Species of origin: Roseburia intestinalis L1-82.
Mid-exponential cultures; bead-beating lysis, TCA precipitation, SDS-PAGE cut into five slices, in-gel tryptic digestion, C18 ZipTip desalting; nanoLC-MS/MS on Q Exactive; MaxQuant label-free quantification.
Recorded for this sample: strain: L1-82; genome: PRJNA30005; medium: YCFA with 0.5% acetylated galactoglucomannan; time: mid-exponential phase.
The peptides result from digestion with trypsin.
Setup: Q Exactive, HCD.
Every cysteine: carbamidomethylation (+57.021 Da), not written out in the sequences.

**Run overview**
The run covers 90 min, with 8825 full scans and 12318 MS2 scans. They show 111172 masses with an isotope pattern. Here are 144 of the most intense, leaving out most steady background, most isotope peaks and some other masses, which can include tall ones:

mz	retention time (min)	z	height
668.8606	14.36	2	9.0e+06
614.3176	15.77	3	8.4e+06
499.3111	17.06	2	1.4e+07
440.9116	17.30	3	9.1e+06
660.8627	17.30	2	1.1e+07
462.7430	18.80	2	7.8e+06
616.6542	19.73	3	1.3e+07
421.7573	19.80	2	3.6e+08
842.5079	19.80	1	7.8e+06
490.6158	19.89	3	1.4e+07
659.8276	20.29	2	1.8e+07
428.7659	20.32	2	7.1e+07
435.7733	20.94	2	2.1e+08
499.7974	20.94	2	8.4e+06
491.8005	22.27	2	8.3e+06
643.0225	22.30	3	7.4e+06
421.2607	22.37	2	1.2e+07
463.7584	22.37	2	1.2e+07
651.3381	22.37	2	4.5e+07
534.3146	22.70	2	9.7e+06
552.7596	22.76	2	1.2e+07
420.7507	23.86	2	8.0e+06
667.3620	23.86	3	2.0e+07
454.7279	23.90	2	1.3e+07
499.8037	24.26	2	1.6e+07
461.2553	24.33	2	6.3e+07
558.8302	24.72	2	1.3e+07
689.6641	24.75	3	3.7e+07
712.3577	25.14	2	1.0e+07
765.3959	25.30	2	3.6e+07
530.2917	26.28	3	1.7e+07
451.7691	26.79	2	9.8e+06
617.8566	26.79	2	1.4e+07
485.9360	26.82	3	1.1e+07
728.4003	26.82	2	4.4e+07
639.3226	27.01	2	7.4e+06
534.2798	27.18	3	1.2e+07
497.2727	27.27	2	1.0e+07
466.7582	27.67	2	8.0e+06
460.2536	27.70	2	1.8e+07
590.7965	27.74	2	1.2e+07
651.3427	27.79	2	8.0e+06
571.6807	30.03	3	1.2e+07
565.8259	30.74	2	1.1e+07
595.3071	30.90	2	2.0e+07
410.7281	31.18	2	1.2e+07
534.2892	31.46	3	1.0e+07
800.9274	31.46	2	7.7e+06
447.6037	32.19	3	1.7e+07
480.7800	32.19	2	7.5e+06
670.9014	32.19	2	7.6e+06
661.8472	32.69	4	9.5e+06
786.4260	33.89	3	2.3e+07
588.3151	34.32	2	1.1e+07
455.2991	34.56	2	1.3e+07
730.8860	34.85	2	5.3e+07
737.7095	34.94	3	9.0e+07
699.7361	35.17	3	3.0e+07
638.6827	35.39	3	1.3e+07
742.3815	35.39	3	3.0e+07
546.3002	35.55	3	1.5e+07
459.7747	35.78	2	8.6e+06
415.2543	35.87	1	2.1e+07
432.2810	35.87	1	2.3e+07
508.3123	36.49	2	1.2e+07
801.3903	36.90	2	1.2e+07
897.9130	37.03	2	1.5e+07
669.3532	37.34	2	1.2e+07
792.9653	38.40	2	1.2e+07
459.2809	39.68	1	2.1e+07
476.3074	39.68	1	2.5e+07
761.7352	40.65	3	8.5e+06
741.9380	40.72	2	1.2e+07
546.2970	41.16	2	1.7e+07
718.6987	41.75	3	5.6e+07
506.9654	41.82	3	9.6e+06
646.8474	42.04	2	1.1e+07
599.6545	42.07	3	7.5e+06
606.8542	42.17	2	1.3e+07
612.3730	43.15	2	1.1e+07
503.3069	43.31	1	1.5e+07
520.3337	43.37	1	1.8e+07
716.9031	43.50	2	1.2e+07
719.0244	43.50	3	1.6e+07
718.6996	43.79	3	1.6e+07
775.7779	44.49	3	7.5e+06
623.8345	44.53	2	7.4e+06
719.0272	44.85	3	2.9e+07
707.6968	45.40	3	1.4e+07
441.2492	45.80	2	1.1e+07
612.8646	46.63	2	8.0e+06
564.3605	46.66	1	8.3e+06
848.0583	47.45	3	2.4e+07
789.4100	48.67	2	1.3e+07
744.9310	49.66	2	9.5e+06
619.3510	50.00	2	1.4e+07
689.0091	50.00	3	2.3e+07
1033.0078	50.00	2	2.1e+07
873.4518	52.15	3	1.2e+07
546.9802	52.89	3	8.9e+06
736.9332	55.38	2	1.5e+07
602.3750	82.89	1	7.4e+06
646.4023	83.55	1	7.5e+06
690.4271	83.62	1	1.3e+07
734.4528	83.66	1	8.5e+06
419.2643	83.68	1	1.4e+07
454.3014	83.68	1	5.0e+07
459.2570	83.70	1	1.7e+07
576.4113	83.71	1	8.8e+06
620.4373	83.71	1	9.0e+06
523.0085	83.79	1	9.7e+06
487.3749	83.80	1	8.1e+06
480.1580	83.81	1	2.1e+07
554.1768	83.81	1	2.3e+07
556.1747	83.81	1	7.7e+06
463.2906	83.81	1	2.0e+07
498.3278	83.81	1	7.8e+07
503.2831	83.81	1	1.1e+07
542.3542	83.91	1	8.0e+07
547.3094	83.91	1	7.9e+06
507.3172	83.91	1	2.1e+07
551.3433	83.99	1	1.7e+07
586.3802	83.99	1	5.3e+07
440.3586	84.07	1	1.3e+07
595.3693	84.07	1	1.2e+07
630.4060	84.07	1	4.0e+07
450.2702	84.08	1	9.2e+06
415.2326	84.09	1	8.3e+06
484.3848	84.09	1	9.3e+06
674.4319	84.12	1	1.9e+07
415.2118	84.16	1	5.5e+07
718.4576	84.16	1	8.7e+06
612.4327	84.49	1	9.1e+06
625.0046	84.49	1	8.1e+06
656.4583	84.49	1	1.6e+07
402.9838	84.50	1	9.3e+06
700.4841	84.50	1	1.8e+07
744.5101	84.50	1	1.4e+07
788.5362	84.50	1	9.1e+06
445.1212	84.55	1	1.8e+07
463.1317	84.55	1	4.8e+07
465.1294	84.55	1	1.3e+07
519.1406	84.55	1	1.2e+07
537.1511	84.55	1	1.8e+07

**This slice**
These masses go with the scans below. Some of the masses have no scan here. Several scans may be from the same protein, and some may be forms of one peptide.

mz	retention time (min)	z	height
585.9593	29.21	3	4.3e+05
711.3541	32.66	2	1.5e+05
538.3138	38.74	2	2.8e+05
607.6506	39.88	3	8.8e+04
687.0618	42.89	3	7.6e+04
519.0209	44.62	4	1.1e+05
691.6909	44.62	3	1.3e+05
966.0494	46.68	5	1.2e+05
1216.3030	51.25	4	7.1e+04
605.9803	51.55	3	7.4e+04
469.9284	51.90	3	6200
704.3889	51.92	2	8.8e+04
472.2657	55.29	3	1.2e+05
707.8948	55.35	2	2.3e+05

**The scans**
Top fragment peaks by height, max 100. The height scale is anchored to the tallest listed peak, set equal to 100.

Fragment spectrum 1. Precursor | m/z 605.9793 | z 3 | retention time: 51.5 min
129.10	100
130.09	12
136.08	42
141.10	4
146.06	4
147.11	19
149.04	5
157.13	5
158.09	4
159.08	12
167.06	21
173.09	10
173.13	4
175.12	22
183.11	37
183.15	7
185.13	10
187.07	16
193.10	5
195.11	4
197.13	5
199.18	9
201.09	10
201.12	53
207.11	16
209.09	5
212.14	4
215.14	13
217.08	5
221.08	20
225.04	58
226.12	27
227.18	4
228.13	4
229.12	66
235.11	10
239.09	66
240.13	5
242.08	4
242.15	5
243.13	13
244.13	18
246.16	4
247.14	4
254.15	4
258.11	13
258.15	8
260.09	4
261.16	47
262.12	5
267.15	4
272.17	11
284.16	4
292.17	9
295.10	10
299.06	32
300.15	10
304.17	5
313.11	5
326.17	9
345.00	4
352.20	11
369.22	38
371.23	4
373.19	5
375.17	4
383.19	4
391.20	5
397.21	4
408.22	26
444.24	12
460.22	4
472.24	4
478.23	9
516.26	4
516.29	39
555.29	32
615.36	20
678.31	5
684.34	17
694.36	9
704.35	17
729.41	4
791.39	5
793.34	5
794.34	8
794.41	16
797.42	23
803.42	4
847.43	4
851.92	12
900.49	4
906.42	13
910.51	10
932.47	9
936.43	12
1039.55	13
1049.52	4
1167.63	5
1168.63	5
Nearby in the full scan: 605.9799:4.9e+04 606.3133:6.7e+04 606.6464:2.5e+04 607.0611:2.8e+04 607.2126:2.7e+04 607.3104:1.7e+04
Sequences that fit:
#1 LDAEGYKEIIEFFNK (very high)
Interpreted peaks:
y1-18 129.10
b2 229.12
a2 201.12
y2 261.16
Y immonium 136.08
y4 555.29
y3 408.22
y6 797.42
y1 147.11
y2-17 244.13
y5 684.34
y13^2 794.41
y8 1039.55
b8 906.42
int AEG 258.11
y14^2 851.92
y1-17 130.09
b3 300.15
y7 910.51
y11^2 694.36
int EGYK 478.23
y9+i 1168.63
y9 1167.63
y3-17 391.20
int KEI 371.23

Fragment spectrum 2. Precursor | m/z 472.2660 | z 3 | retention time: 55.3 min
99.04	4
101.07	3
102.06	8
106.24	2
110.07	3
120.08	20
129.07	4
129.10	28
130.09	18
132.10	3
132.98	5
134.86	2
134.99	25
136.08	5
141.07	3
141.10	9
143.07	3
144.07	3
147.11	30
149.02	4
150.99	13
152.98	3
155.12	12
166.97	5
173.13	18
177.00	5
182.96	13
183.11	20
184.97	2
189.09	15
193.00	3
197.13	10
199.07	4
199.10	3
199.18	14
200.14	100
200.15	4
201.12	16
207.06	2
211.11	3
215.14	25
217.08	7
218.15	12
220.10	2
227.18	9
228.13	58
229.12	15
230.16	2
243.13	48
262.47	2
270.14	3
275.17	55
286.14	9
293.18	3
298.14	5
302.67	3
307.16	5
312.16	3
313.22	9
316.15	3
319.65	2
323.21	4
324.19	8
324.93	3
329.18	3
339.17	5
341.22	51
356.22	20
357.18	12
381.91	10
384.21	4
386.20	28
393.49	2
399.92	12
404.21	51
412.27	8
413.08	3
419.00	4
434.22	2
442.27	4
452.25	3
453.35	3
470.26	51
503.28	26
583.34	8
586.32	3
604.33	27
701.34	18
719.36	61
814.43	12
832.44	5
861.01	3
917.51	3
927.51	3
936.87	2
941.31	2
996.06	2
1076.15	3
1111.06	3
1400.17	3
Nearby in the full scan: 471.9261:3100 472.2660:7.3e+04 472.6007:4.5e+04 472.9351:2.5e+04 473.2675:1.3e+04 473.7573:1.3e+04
Sequences that fit:
#1 NLLEIIDTVEGAK (very high)
Interpreted peaks:
a2 200.14
y7 719.36
b2 228.13
y3 275.17
b4 470.26
b3 341.22
y4 404.21
int LE 243.13
y1 147.11
y1-18 129.10
y4-18 386.20
y6 604.33
y5 503.28
int LE-28 215.14
int LLE 356.22
y7-18 701.34
y1-17 130.09
y2-17 201.12
int ID 229.12
int DT-28 189.09
int LL-28 199.18
y2 218.15
y8-18 814.43
int VEGA 357.18
a3 313.22
int LL 227.18
int VEG 286.14
b5 583.34
b3-17 324.19
E immonium 102.06
int DT 217.08
int DTV-18 298.14
y8 832.44
b3-18 323.21
int GA 129.07
a4 442.27
int DT-18 199.07
b4-18 452.25
int GA-28 101.07
y9-18 927.51
int DTV 316.15
b2-17 211.11
y6-18 586.32
y6^2 302.67

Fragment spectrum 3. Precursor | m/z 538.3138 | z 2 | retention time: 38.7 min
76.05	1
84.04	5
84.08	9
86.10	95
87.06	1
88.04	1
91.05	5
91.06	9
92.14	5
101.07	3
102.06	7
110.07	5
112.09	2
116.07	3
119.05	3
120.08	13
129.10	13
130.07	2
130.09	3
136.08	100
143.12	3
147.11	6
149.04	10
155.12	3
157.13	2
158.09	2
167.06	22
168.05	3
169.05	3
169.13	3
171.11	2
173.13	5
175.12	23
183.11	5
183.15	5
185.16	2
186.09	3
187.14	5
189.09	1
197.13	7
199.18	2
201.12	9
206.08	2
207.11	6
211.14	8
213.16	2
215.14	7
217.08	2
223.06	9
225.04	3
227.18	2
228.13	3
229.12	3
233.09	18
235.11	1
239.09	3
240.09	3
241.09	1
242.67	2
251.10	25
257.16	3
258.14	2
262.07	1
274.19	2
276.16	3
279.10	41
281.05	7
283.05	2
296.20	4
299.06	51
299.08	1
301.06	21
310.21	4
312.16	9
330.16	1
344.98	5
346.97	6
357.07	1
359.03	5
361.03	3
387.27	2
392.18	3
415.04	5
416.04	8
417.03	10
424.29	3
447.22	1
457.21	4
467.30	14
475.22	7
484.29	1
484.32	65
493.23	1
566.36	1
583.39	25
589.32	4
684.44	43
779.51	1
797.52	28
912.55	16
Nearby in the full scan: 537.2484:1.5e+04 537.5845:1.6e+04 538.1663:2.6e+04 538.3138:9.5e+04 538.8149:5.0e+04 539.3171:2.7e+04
Sequences that fit:
#1 YDLTVPLVR (very high)
Interpreted peaks:
Y immonium 136.08
L/I immonium 86.10
y4 484.32
y6 684.44
b2 279.10
y7 797.52
a2 251.10
y5 583.39
y1 175.12
y8 912.55
y4-17 467.30
int TV 201.12
int DLT-18 312.16
int PL 211.14
int LT 215.14
int VP 197.13
b4-18 475.22
int TV-28 173.13
int LT-28 187.14
int PL-28 183.15
int TV-18 183.11
int VPL 310.21
b3 392.18
int VP-28 169.13
y2-17 257.16
int DL 229.12
int LV-28 185.16
y3 387.27
int LV 213.16
y1-17 158.09
y4^2 242.67
y2 274.19
R-17 immonium 112.09
b4 493.23
y7-18 779.51
int DLT 330.16
y5-17 566.36
D immonium 88.04

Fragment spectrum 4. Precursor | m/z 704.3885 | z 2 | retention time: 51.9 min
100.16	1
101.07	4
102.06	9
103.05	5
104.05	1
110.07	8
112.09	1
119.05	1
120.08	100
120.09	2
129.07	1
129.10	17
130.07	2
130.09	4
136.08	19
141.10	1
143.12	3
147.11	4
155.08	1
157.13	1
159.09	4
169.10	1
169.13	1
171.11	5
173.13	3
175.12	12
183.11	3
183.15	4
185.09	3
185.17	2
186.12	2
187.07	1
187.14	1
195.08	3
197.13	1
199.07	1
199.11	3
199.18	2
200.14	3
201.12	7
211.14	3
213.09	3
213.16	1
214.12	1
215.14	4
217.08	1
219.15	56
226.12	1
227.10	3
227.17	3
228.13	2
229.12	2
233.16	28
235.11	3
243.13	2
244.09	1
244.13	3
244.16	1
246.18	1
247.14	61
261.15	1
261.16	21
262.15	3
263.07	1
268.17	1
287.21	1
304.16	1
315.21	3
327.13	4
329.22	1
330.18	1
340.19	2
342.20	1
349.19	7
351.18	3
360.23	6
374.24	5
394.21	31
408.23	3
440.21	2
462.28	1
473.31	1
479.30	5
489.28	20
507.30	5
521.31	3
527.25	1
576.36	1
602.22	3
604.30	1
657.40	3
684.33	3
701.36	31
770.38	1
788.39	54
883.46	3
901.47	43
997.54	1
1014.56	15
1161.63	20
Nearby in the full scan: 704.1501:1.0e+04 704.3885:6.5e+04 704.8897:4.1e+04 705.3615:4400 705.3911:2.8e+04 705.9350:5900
Sequences that fit:
#1 FVFLLSPDNLSR (very high)
Interpreted peaks:
F immonium 120.08
b2 247.14
a2 219.15
y7 788.39
y8 901.47
y6 701.36
b3 394.21
int FL-28 233.16
int FL 261.16
y4 489.28
y10 1161.63
y9 1014.56
y1 175.12
int LS 201.12
int VFL 360.23
a4 479.30
int FLL 374.24
b4 507.30
int PDN 327.13
int LS-28 173.13
y6^2 351.18
y6-17 684.33
int PD 213.09
int NL-28 200.14
int SP 185.09
y8-18 883.46
int LL 227.17
int LS-18 183.11
y2 262.15
int LL-28 199.18
int NL 228.13
int PDNL 440.21
int PDNLS 527.25
R-17 immonium 112.09
int VFLL 473.31
y7-18 770.38
y5 604.30

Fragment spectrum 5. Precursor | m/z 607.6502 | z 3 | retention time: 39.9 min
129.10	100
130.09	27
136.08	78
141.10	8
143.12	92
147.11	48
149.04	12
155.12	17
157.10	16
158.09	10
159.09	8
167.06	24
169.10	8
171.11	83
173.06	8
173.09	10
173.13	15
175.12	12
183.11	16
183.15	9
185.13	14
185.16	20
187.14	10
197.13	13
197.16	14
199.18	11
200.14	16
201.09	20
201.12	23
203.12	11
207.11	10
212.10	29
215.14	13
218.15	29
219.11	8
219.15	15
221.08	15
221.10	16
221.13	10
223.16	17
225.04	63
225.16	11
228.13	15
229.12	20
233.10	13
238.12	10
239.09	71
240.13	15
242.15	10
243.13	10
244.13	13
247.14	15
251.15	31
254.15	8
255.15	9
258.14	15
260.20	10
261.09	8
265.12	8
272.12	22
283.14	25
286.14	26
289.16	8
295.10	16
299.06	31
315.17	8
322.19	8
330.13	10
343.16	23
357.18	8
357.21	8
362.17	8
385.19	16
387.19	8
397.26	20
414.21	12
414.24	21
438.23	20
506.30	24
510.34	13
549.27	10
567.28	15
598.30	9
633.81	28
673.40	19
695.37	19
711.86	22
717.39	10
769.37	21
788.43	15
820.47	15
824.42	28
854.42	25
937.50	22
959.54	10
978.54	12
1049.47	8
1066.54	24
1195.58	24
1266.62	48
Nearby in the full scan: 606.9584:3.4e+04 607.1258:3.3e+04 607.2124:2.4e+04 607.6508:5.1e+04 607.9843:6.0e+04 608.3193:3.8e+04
Sequences that fit:
#1 IGLDGVAEELEKEGYAK (very high)
Interpreted peaks:
y1-18 129.10
a2 143.12
b2 171.11
Y immonium 136.08
y11 1266.62
y1 147.11
y2 218.15
y11^2 633.81
y7 824.42
y1-17 130.09
int GLD 286.14
y16^2 854.42
y9 1066.54
y10 1195.58
int GLDG 343.16
y2-17 201.12
y8 937.50
int DGV 272.12
y13^2 711.86
y14^2 769.37
y4 438.23
y6 695.37
y2-18 200.14
int GVA 228.13
y5 567.28
y5-18 549.27
int AEE 330.13
y10^2 598.30
int EKE 387.19
int GVAE 357.18
int KEG 315.17

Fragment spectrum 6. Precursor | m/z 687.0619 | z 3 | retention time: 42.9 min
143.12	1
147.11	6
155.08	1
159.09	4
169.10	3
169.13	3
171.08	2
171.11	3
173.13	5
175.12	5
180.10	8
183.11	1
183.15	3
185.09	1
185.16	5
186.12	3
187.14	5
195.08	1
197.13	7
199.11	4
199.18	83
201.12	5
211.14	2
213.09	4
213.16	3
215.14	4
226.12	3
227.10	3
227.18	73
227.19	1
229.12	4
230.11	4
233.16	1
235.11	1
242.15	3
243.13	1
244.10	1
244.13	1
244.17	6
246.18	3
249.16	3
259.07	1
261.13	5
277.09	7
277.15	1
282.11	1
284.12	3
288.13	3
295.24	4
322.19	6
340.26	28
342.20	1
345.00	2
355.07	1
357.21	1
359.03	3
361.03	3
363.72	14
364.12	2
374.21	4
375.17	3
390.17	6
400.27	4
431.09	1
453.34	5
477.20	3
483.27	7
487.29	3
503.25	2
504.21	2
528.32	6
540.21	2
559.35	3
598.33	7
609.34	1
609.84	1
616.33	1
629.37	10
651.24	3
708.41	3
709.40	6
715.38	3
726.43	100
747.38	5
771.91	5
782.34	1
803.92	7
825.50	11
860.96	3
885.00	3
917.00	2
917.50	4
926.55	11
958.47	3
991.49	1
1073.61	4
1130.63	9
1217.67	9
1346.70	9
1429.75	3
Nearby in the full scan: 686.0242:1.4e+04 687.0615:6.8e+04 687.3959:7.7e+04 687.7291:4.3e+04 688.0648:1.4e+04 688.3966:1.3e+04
Sequences that fit:
#1 IILLLM[Oxidation]ESGFTVPTQRPK (very high)
Interpreted peaks:
y6 726.43
a2 199.18
b2 227.18
b3 340.26
y6^2 363.72
y8 926.55
y7 825.50
y5 629.37
y12 1346.70
y10 1130.63
y11 1217.67
y14^2 803.92
int M[Oxidation]E 277.09
int PTQR 483.27
int VP 197.13
int LM[Oxidation]E 390.17
y6-17 709.40
y1 147.11
y4 528.32
y2 244.17
int TV 201.12
int LM[Oxidation] 261.13
y13^2 747.38
int TV-28 173.13
y14-64^2 771.91
b4 453.34
int PT 199.11
y9 1073.61
int LLM[Oxidation] 374.21
y16^2+i 917.50
int TQ 230.11
y3 400.27
y6-18 708.41
int PT-28 171.11
int VP-28 169.13
y13-64^2 715.38
int LLLM[Oxidation] 487.29
y16-64^2 885.00
y13-64 1429.75
int LM[Oxidation]ES 477.20
y16^2 917.00
int LLM[Oxidation]E 503.25
int M[Oxidation]ES 364.12
int M[Oxidation]E-18 259.07
y11^2+i 609.84
int TV-18 183.11
y11^2 609.34

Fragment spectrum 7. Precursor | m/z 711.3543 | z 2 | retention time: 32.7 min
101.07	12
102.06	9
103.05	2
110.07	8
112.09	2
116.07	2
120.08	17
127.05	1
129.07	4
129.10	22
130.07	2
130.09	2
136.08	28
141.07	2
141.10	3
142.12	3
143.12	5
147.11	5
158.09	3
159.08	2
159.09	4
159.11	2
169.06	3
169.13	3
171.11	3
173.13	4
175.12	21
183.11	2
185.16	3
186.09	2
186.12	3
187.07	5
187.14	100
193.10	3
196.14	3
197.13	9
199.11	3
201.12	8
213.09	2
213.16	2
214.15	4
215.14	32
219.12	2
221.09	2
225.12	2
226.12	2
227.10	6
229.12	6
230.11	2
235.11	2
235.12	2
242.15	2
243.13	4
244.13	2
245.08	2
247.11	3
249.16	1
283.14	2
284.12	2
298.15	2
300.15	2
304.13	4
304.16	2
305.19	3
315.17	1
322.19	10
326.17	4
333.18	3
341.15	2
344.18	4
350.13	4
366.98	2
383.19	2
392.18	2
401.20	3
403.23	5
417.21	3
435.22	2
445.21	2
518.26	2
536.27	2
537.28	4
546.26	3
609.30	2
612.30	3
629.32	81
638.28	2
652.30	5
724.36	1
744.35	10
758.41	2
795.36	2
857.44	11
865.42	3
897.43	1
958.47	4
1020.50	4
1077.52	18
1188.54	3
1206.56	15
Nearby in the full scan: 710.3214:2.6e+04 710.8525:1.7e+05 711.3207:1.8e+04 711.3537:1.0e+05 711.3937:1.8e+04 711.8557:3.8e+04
Sequences that fit:
#1 TLEGYLDPEVER selected as M+1 (very high)
Interpreted peaks:
a2 187.14
y5 629.32
b2 215.14
Y immonium 136.08
y1 175.12
y9 1077.52
y10 1206.56
y7 857.44
y6 744.35
E immonium 102.06
b2-18 197.13
int LD-28 201.12
int PE 227.10
int LD 229.12
int EG 187.07
y3 403.23
y8 1020.50
int LE 243.13
int EGY 350.13
b3-18 326.17
b3 344.18
int PE-28 199.11
y5-17 612.30
b5-18 546.26
y1-17 158.09
y10-18 1188.54
int GY-28 193.10
b4 401.20
int EG-18 169.06
int YLD 392.18
int DP 213.09
b4-18 383.19
y2 304.16
int LEG 300.15
int GY 221.09
int EG-28 159.08
R-17 immonium 112.09
int LE-18 225.12

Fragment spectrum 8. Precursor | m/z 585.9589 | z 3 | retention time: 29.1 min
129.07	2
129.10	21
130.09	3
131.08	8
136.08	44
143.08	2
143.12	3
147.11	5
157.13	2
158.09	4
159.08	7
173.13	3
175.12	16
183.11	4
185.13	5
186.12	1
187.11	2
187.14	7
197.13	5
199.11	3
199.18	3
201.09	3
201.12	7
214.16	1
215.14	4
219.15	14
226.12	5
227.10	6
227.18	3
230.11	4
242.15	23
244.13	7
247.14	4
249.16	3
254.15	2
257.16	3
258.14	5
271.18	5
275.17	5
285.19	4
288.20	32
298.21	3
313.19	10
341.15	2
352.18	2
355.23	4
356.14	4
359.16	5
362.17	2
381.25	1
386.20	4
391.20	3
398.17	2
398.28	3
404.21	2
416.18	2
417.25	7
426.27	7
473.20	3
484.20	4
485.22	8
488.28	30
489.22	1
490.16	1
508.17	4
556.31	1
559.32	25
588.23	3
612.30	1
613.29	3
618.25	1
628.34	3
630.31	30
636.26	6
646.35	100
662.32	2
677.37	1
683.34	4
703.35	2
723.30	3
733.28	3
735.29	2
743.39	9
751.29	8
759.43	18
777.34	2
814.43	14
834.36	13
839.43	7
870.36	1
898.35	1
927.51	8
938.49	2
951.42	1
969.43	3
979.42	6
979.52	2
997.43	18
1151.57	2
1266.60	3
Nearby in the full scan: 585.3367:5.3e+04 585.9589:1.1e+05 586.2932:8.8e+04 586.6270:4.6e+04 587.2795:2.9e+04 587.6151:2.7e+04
Sequences that fit: no peptide assigned

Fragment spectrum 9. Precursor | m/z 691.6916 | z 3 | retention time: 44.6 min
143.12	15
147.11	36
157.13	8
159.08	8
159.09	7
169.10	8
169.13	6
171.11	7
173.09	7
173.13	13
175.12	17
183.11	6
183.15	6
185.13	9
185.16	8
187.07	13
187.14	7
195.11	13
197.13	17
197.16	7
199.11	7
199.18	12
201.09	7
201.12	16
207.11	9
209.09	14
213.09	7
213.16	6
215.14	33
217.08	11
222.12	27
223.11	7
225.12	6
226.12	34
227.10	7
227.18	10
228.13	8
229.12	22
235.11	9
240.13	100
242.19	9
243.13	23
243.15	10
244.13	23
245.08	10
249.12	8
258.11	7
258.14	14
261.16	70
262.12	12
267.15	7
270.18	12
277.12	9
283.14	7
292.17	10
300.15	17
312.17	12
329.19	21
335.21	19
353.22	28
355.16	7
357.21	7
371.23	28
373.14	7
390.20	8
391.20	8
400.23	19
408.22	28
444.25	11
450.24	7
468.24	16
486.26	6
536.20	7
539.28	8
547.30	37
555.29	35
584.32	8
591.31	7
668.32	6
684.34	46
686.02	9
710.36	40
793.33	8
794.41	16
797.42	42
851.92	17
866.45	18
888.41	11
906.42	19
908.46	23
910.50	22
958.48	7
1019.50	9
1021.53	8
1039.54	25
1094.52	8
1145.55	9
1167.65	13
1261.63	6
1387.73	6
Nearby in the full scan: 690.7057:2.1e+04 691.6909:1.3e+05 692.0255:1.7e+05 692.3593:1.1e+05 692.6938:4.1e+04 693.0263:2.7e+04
Compared with scan 1, the neutral mass is about 257.14 Da heavier. Recurring here: that scan's y4, y5, y6, y7, y8, y9, y13^2 and y14^2. Moved by the same mass: scan 1's b2 to 486.26 (b4 here).
Sequences that fit:
#1 EKLDAEGYKEIIEFFNK (very high)
Interpreted peaks:
b2-18 240.13
y2 261.16
y5 684.34
y6 797.42
y1 147.11
y4 555.29
int EI-28 215.14
y3 408.22
b3-18 353.22
b3 371.23
y8 1039.54
y15^2 908.46
y2-17 244.13
int EI 243.13
y7 910.50
int LD 229.12
b8 906.42
int LDA 300.15
y14^2 851.92
int LD-28 201.12
y13^2 794.41
b4-18 468.24
b2 258.14
int DA 187.07
y9 1167.65
int II-28 199.18
int FN 262.12
b8-18 888.41
int YK 292.17
int II 227.18
y2-18 243.15
int EF 277.12
int KL 242.19
prec-17^3 686.02
b10-18 1145.55
y3-17 391.20
y9^2 584.32
int EF-28 249.12
y8-18 1021.53
b5-18 539.28
int IEF 390.20
int DA-28 159.08
int AE-28 173.09
int DAEG 373.14
int KLD 357.21
int AEG 258.11
int AE 201.09
b6-18 668.32
y11 1387.73
b4 486.26
int EI-18 225.12

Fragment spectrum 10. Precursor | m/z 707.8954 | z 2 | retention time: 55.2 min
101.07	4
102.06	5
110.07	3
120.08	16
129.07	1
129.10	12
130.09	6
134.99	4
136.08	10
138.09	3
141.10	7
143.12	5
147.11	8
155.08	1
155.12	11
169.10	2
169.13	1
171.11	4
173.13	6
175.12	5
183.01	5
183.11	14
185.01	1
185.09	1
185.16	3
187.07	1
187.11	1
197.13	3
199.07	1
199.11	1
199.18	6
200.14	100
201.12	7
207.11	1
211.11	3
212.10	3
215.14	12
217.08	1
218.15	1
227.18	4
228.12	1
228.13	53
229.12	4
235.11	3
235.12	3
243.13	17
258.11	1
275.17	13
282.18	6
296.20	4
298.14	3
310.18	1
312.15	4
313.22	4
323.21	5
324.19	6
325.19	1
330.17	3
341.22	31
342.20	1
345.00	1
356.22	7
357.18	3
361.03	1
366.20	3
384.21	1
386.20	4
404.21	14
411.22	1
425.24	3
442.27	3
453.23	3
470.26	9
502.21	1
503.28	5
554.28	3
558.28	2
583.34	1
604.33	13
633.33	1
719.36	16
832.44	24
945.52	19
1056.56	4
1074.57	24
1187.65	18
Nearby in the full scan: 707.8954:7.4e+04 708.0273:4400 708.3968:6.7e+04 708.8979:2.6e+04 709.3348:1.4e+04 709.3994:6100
The same neutral mass as scan 2, in a different charge state and at about the same time. Recurring here: scan 2's y1, y2, y3, y4, y5, y6, y7 and y8.
Sequences that fit:
#1 NLLEIIDTVEGAK (very high)
Interpreted peaks:
a2 200.14
b2 228.13
b3 341.22
y10 1074.57
y8 832.44
y9 945.52
y11 1187.65
int LE 243.13
y7 719.36
y4 404.21
y3 275.17
y6 604.33
y1-18 129.10
int LE-28 215.14
b4 470.26
y1 147.11
y2-17 201.12
int LLE 356.22
b3-17 324.19
int LL-28 199.18
y1-17 130.09
E immonium 102.06
y5 503.28
b3-18 323.21
y10-18 1056.56
y4-18 386.20
int LL 227.18
a3 313.22
int ID 229.12
int IDT-18 312.15
int GA-28 101.07
int IDT 330.17
b4-17 453.23
b2-17 211.11
int VEGA 357.18
a4 442.27
b5 583.34
int GA 129.07
int EGA 258.11
int IID 342.20
int DT 217.08
int EG 187.07
int DT-18 199.07
y2 218.15

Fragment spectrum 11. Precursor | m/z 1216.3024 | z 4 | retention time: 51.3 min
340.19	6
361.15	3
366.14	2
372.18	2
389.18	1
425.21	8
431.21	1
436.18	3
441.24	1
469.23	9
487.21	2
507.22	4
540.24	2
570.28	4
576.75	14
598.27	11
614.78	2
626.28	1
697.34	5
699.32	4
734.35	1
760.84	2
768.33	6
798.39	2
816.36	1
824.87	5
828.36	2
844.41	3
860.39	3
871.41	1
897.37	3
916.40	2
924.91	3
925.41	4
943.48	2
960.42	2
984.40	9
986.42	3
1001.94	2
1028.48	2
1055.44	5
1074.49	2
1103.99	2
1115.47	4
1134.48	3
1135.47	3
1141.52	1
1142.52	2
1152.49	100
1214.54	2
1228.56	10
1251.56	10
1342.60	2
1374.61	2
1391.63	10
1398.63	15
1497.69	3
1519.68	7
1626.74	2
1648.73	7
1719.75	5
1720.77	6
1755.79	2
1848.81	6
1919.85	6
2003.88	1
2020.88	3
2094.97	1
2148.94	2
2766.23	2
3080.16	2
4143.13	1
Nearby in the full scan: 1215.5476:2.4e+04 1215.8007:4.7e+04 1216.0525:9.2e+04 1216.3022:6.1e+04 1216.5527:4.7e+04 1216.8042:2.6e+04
Sequences that fit: no peptide assigned

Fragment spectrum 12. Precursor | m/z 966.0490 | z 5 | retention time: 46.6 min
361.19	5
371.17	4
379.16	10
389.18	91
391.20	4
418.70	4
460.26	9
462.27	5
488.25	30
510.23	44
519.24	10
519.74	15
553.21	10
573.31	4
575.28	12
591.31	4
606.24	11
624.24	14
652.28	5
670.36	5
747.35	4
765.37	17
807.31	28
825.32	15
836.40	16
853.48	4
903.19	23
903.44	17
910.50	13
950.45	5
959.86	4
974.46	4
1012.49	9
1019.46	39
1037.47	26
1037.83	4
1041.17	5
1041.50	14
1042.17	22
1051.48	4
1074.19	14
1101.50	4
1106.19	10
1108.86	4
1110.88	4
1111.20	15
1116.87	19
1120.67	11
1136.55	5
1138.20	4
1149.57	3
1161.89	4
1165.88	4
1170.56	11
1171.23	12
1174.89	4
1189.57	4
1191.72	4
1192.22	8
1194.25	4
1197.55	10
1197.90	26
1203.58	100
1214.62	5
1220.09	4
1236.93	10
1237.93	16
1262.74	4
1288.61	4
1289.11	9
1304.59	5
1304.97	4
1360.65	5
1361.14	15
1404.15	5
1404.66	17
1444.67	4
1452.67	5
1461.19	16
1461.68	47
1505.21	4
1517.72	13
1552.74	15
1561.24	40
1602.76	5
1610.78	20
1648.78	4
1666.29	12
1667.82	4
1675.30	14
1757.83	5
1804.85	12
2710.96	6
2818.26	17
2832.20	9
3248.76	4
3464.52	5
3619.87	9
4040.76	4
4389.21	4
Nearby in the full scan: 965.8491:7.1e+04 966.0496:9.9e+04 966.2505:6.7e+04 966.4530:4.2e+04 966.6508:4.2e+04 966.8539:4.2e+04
Sequences that fit: none found

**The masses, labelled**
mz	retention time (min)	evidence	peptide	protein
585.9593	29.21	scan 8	unlabelled	-
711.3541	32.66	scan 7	TLEGYLDPEVER selected as M+1	hisS
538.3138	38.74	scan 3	YDLTVPLVR	hisS
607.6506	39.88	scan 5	IGLDGVAEELEKEGYAK	hisS
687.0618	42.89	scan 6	IILLLM[Oxidation]ESGFTVPTQRPK	hisS
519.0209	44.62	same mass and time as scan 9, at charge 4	EKLDAEGYKEIIEFFNK	hisS
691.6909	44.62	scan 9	EKLDAEGYKEIIEFFNK	hisS
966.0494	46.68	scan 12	unlabelled	-
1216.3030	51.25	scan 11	unlabelled	-
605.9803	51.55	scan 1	LDAEGYKEIIEFFNK	hisS
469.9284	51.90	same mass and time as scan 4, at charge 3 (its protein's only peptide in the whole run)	FVFLLSPDNLSR	Uncharacterized protein (C7GDT0) (rests on one peptide)
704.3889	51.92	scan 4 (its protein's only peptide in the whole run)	FVFLLSPDNLSR	Uncharacterized protein (C7GDT0) (rests on one peptide)
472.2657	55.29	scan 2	NLLEIIDTVEGAK	hisS
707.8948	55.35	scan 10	NLLEIIDTVEGAK	hisS

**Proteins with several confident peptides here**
- Scans 1, 2, 3, 5, 6, 7, 9 and 10: 7 peptides of Histidine--tRNA ligase (hisS, C7G6Y8). These scans cover residues 92-100, 207-223, 249-273, 338-355 and 400-416 of its 416 residues.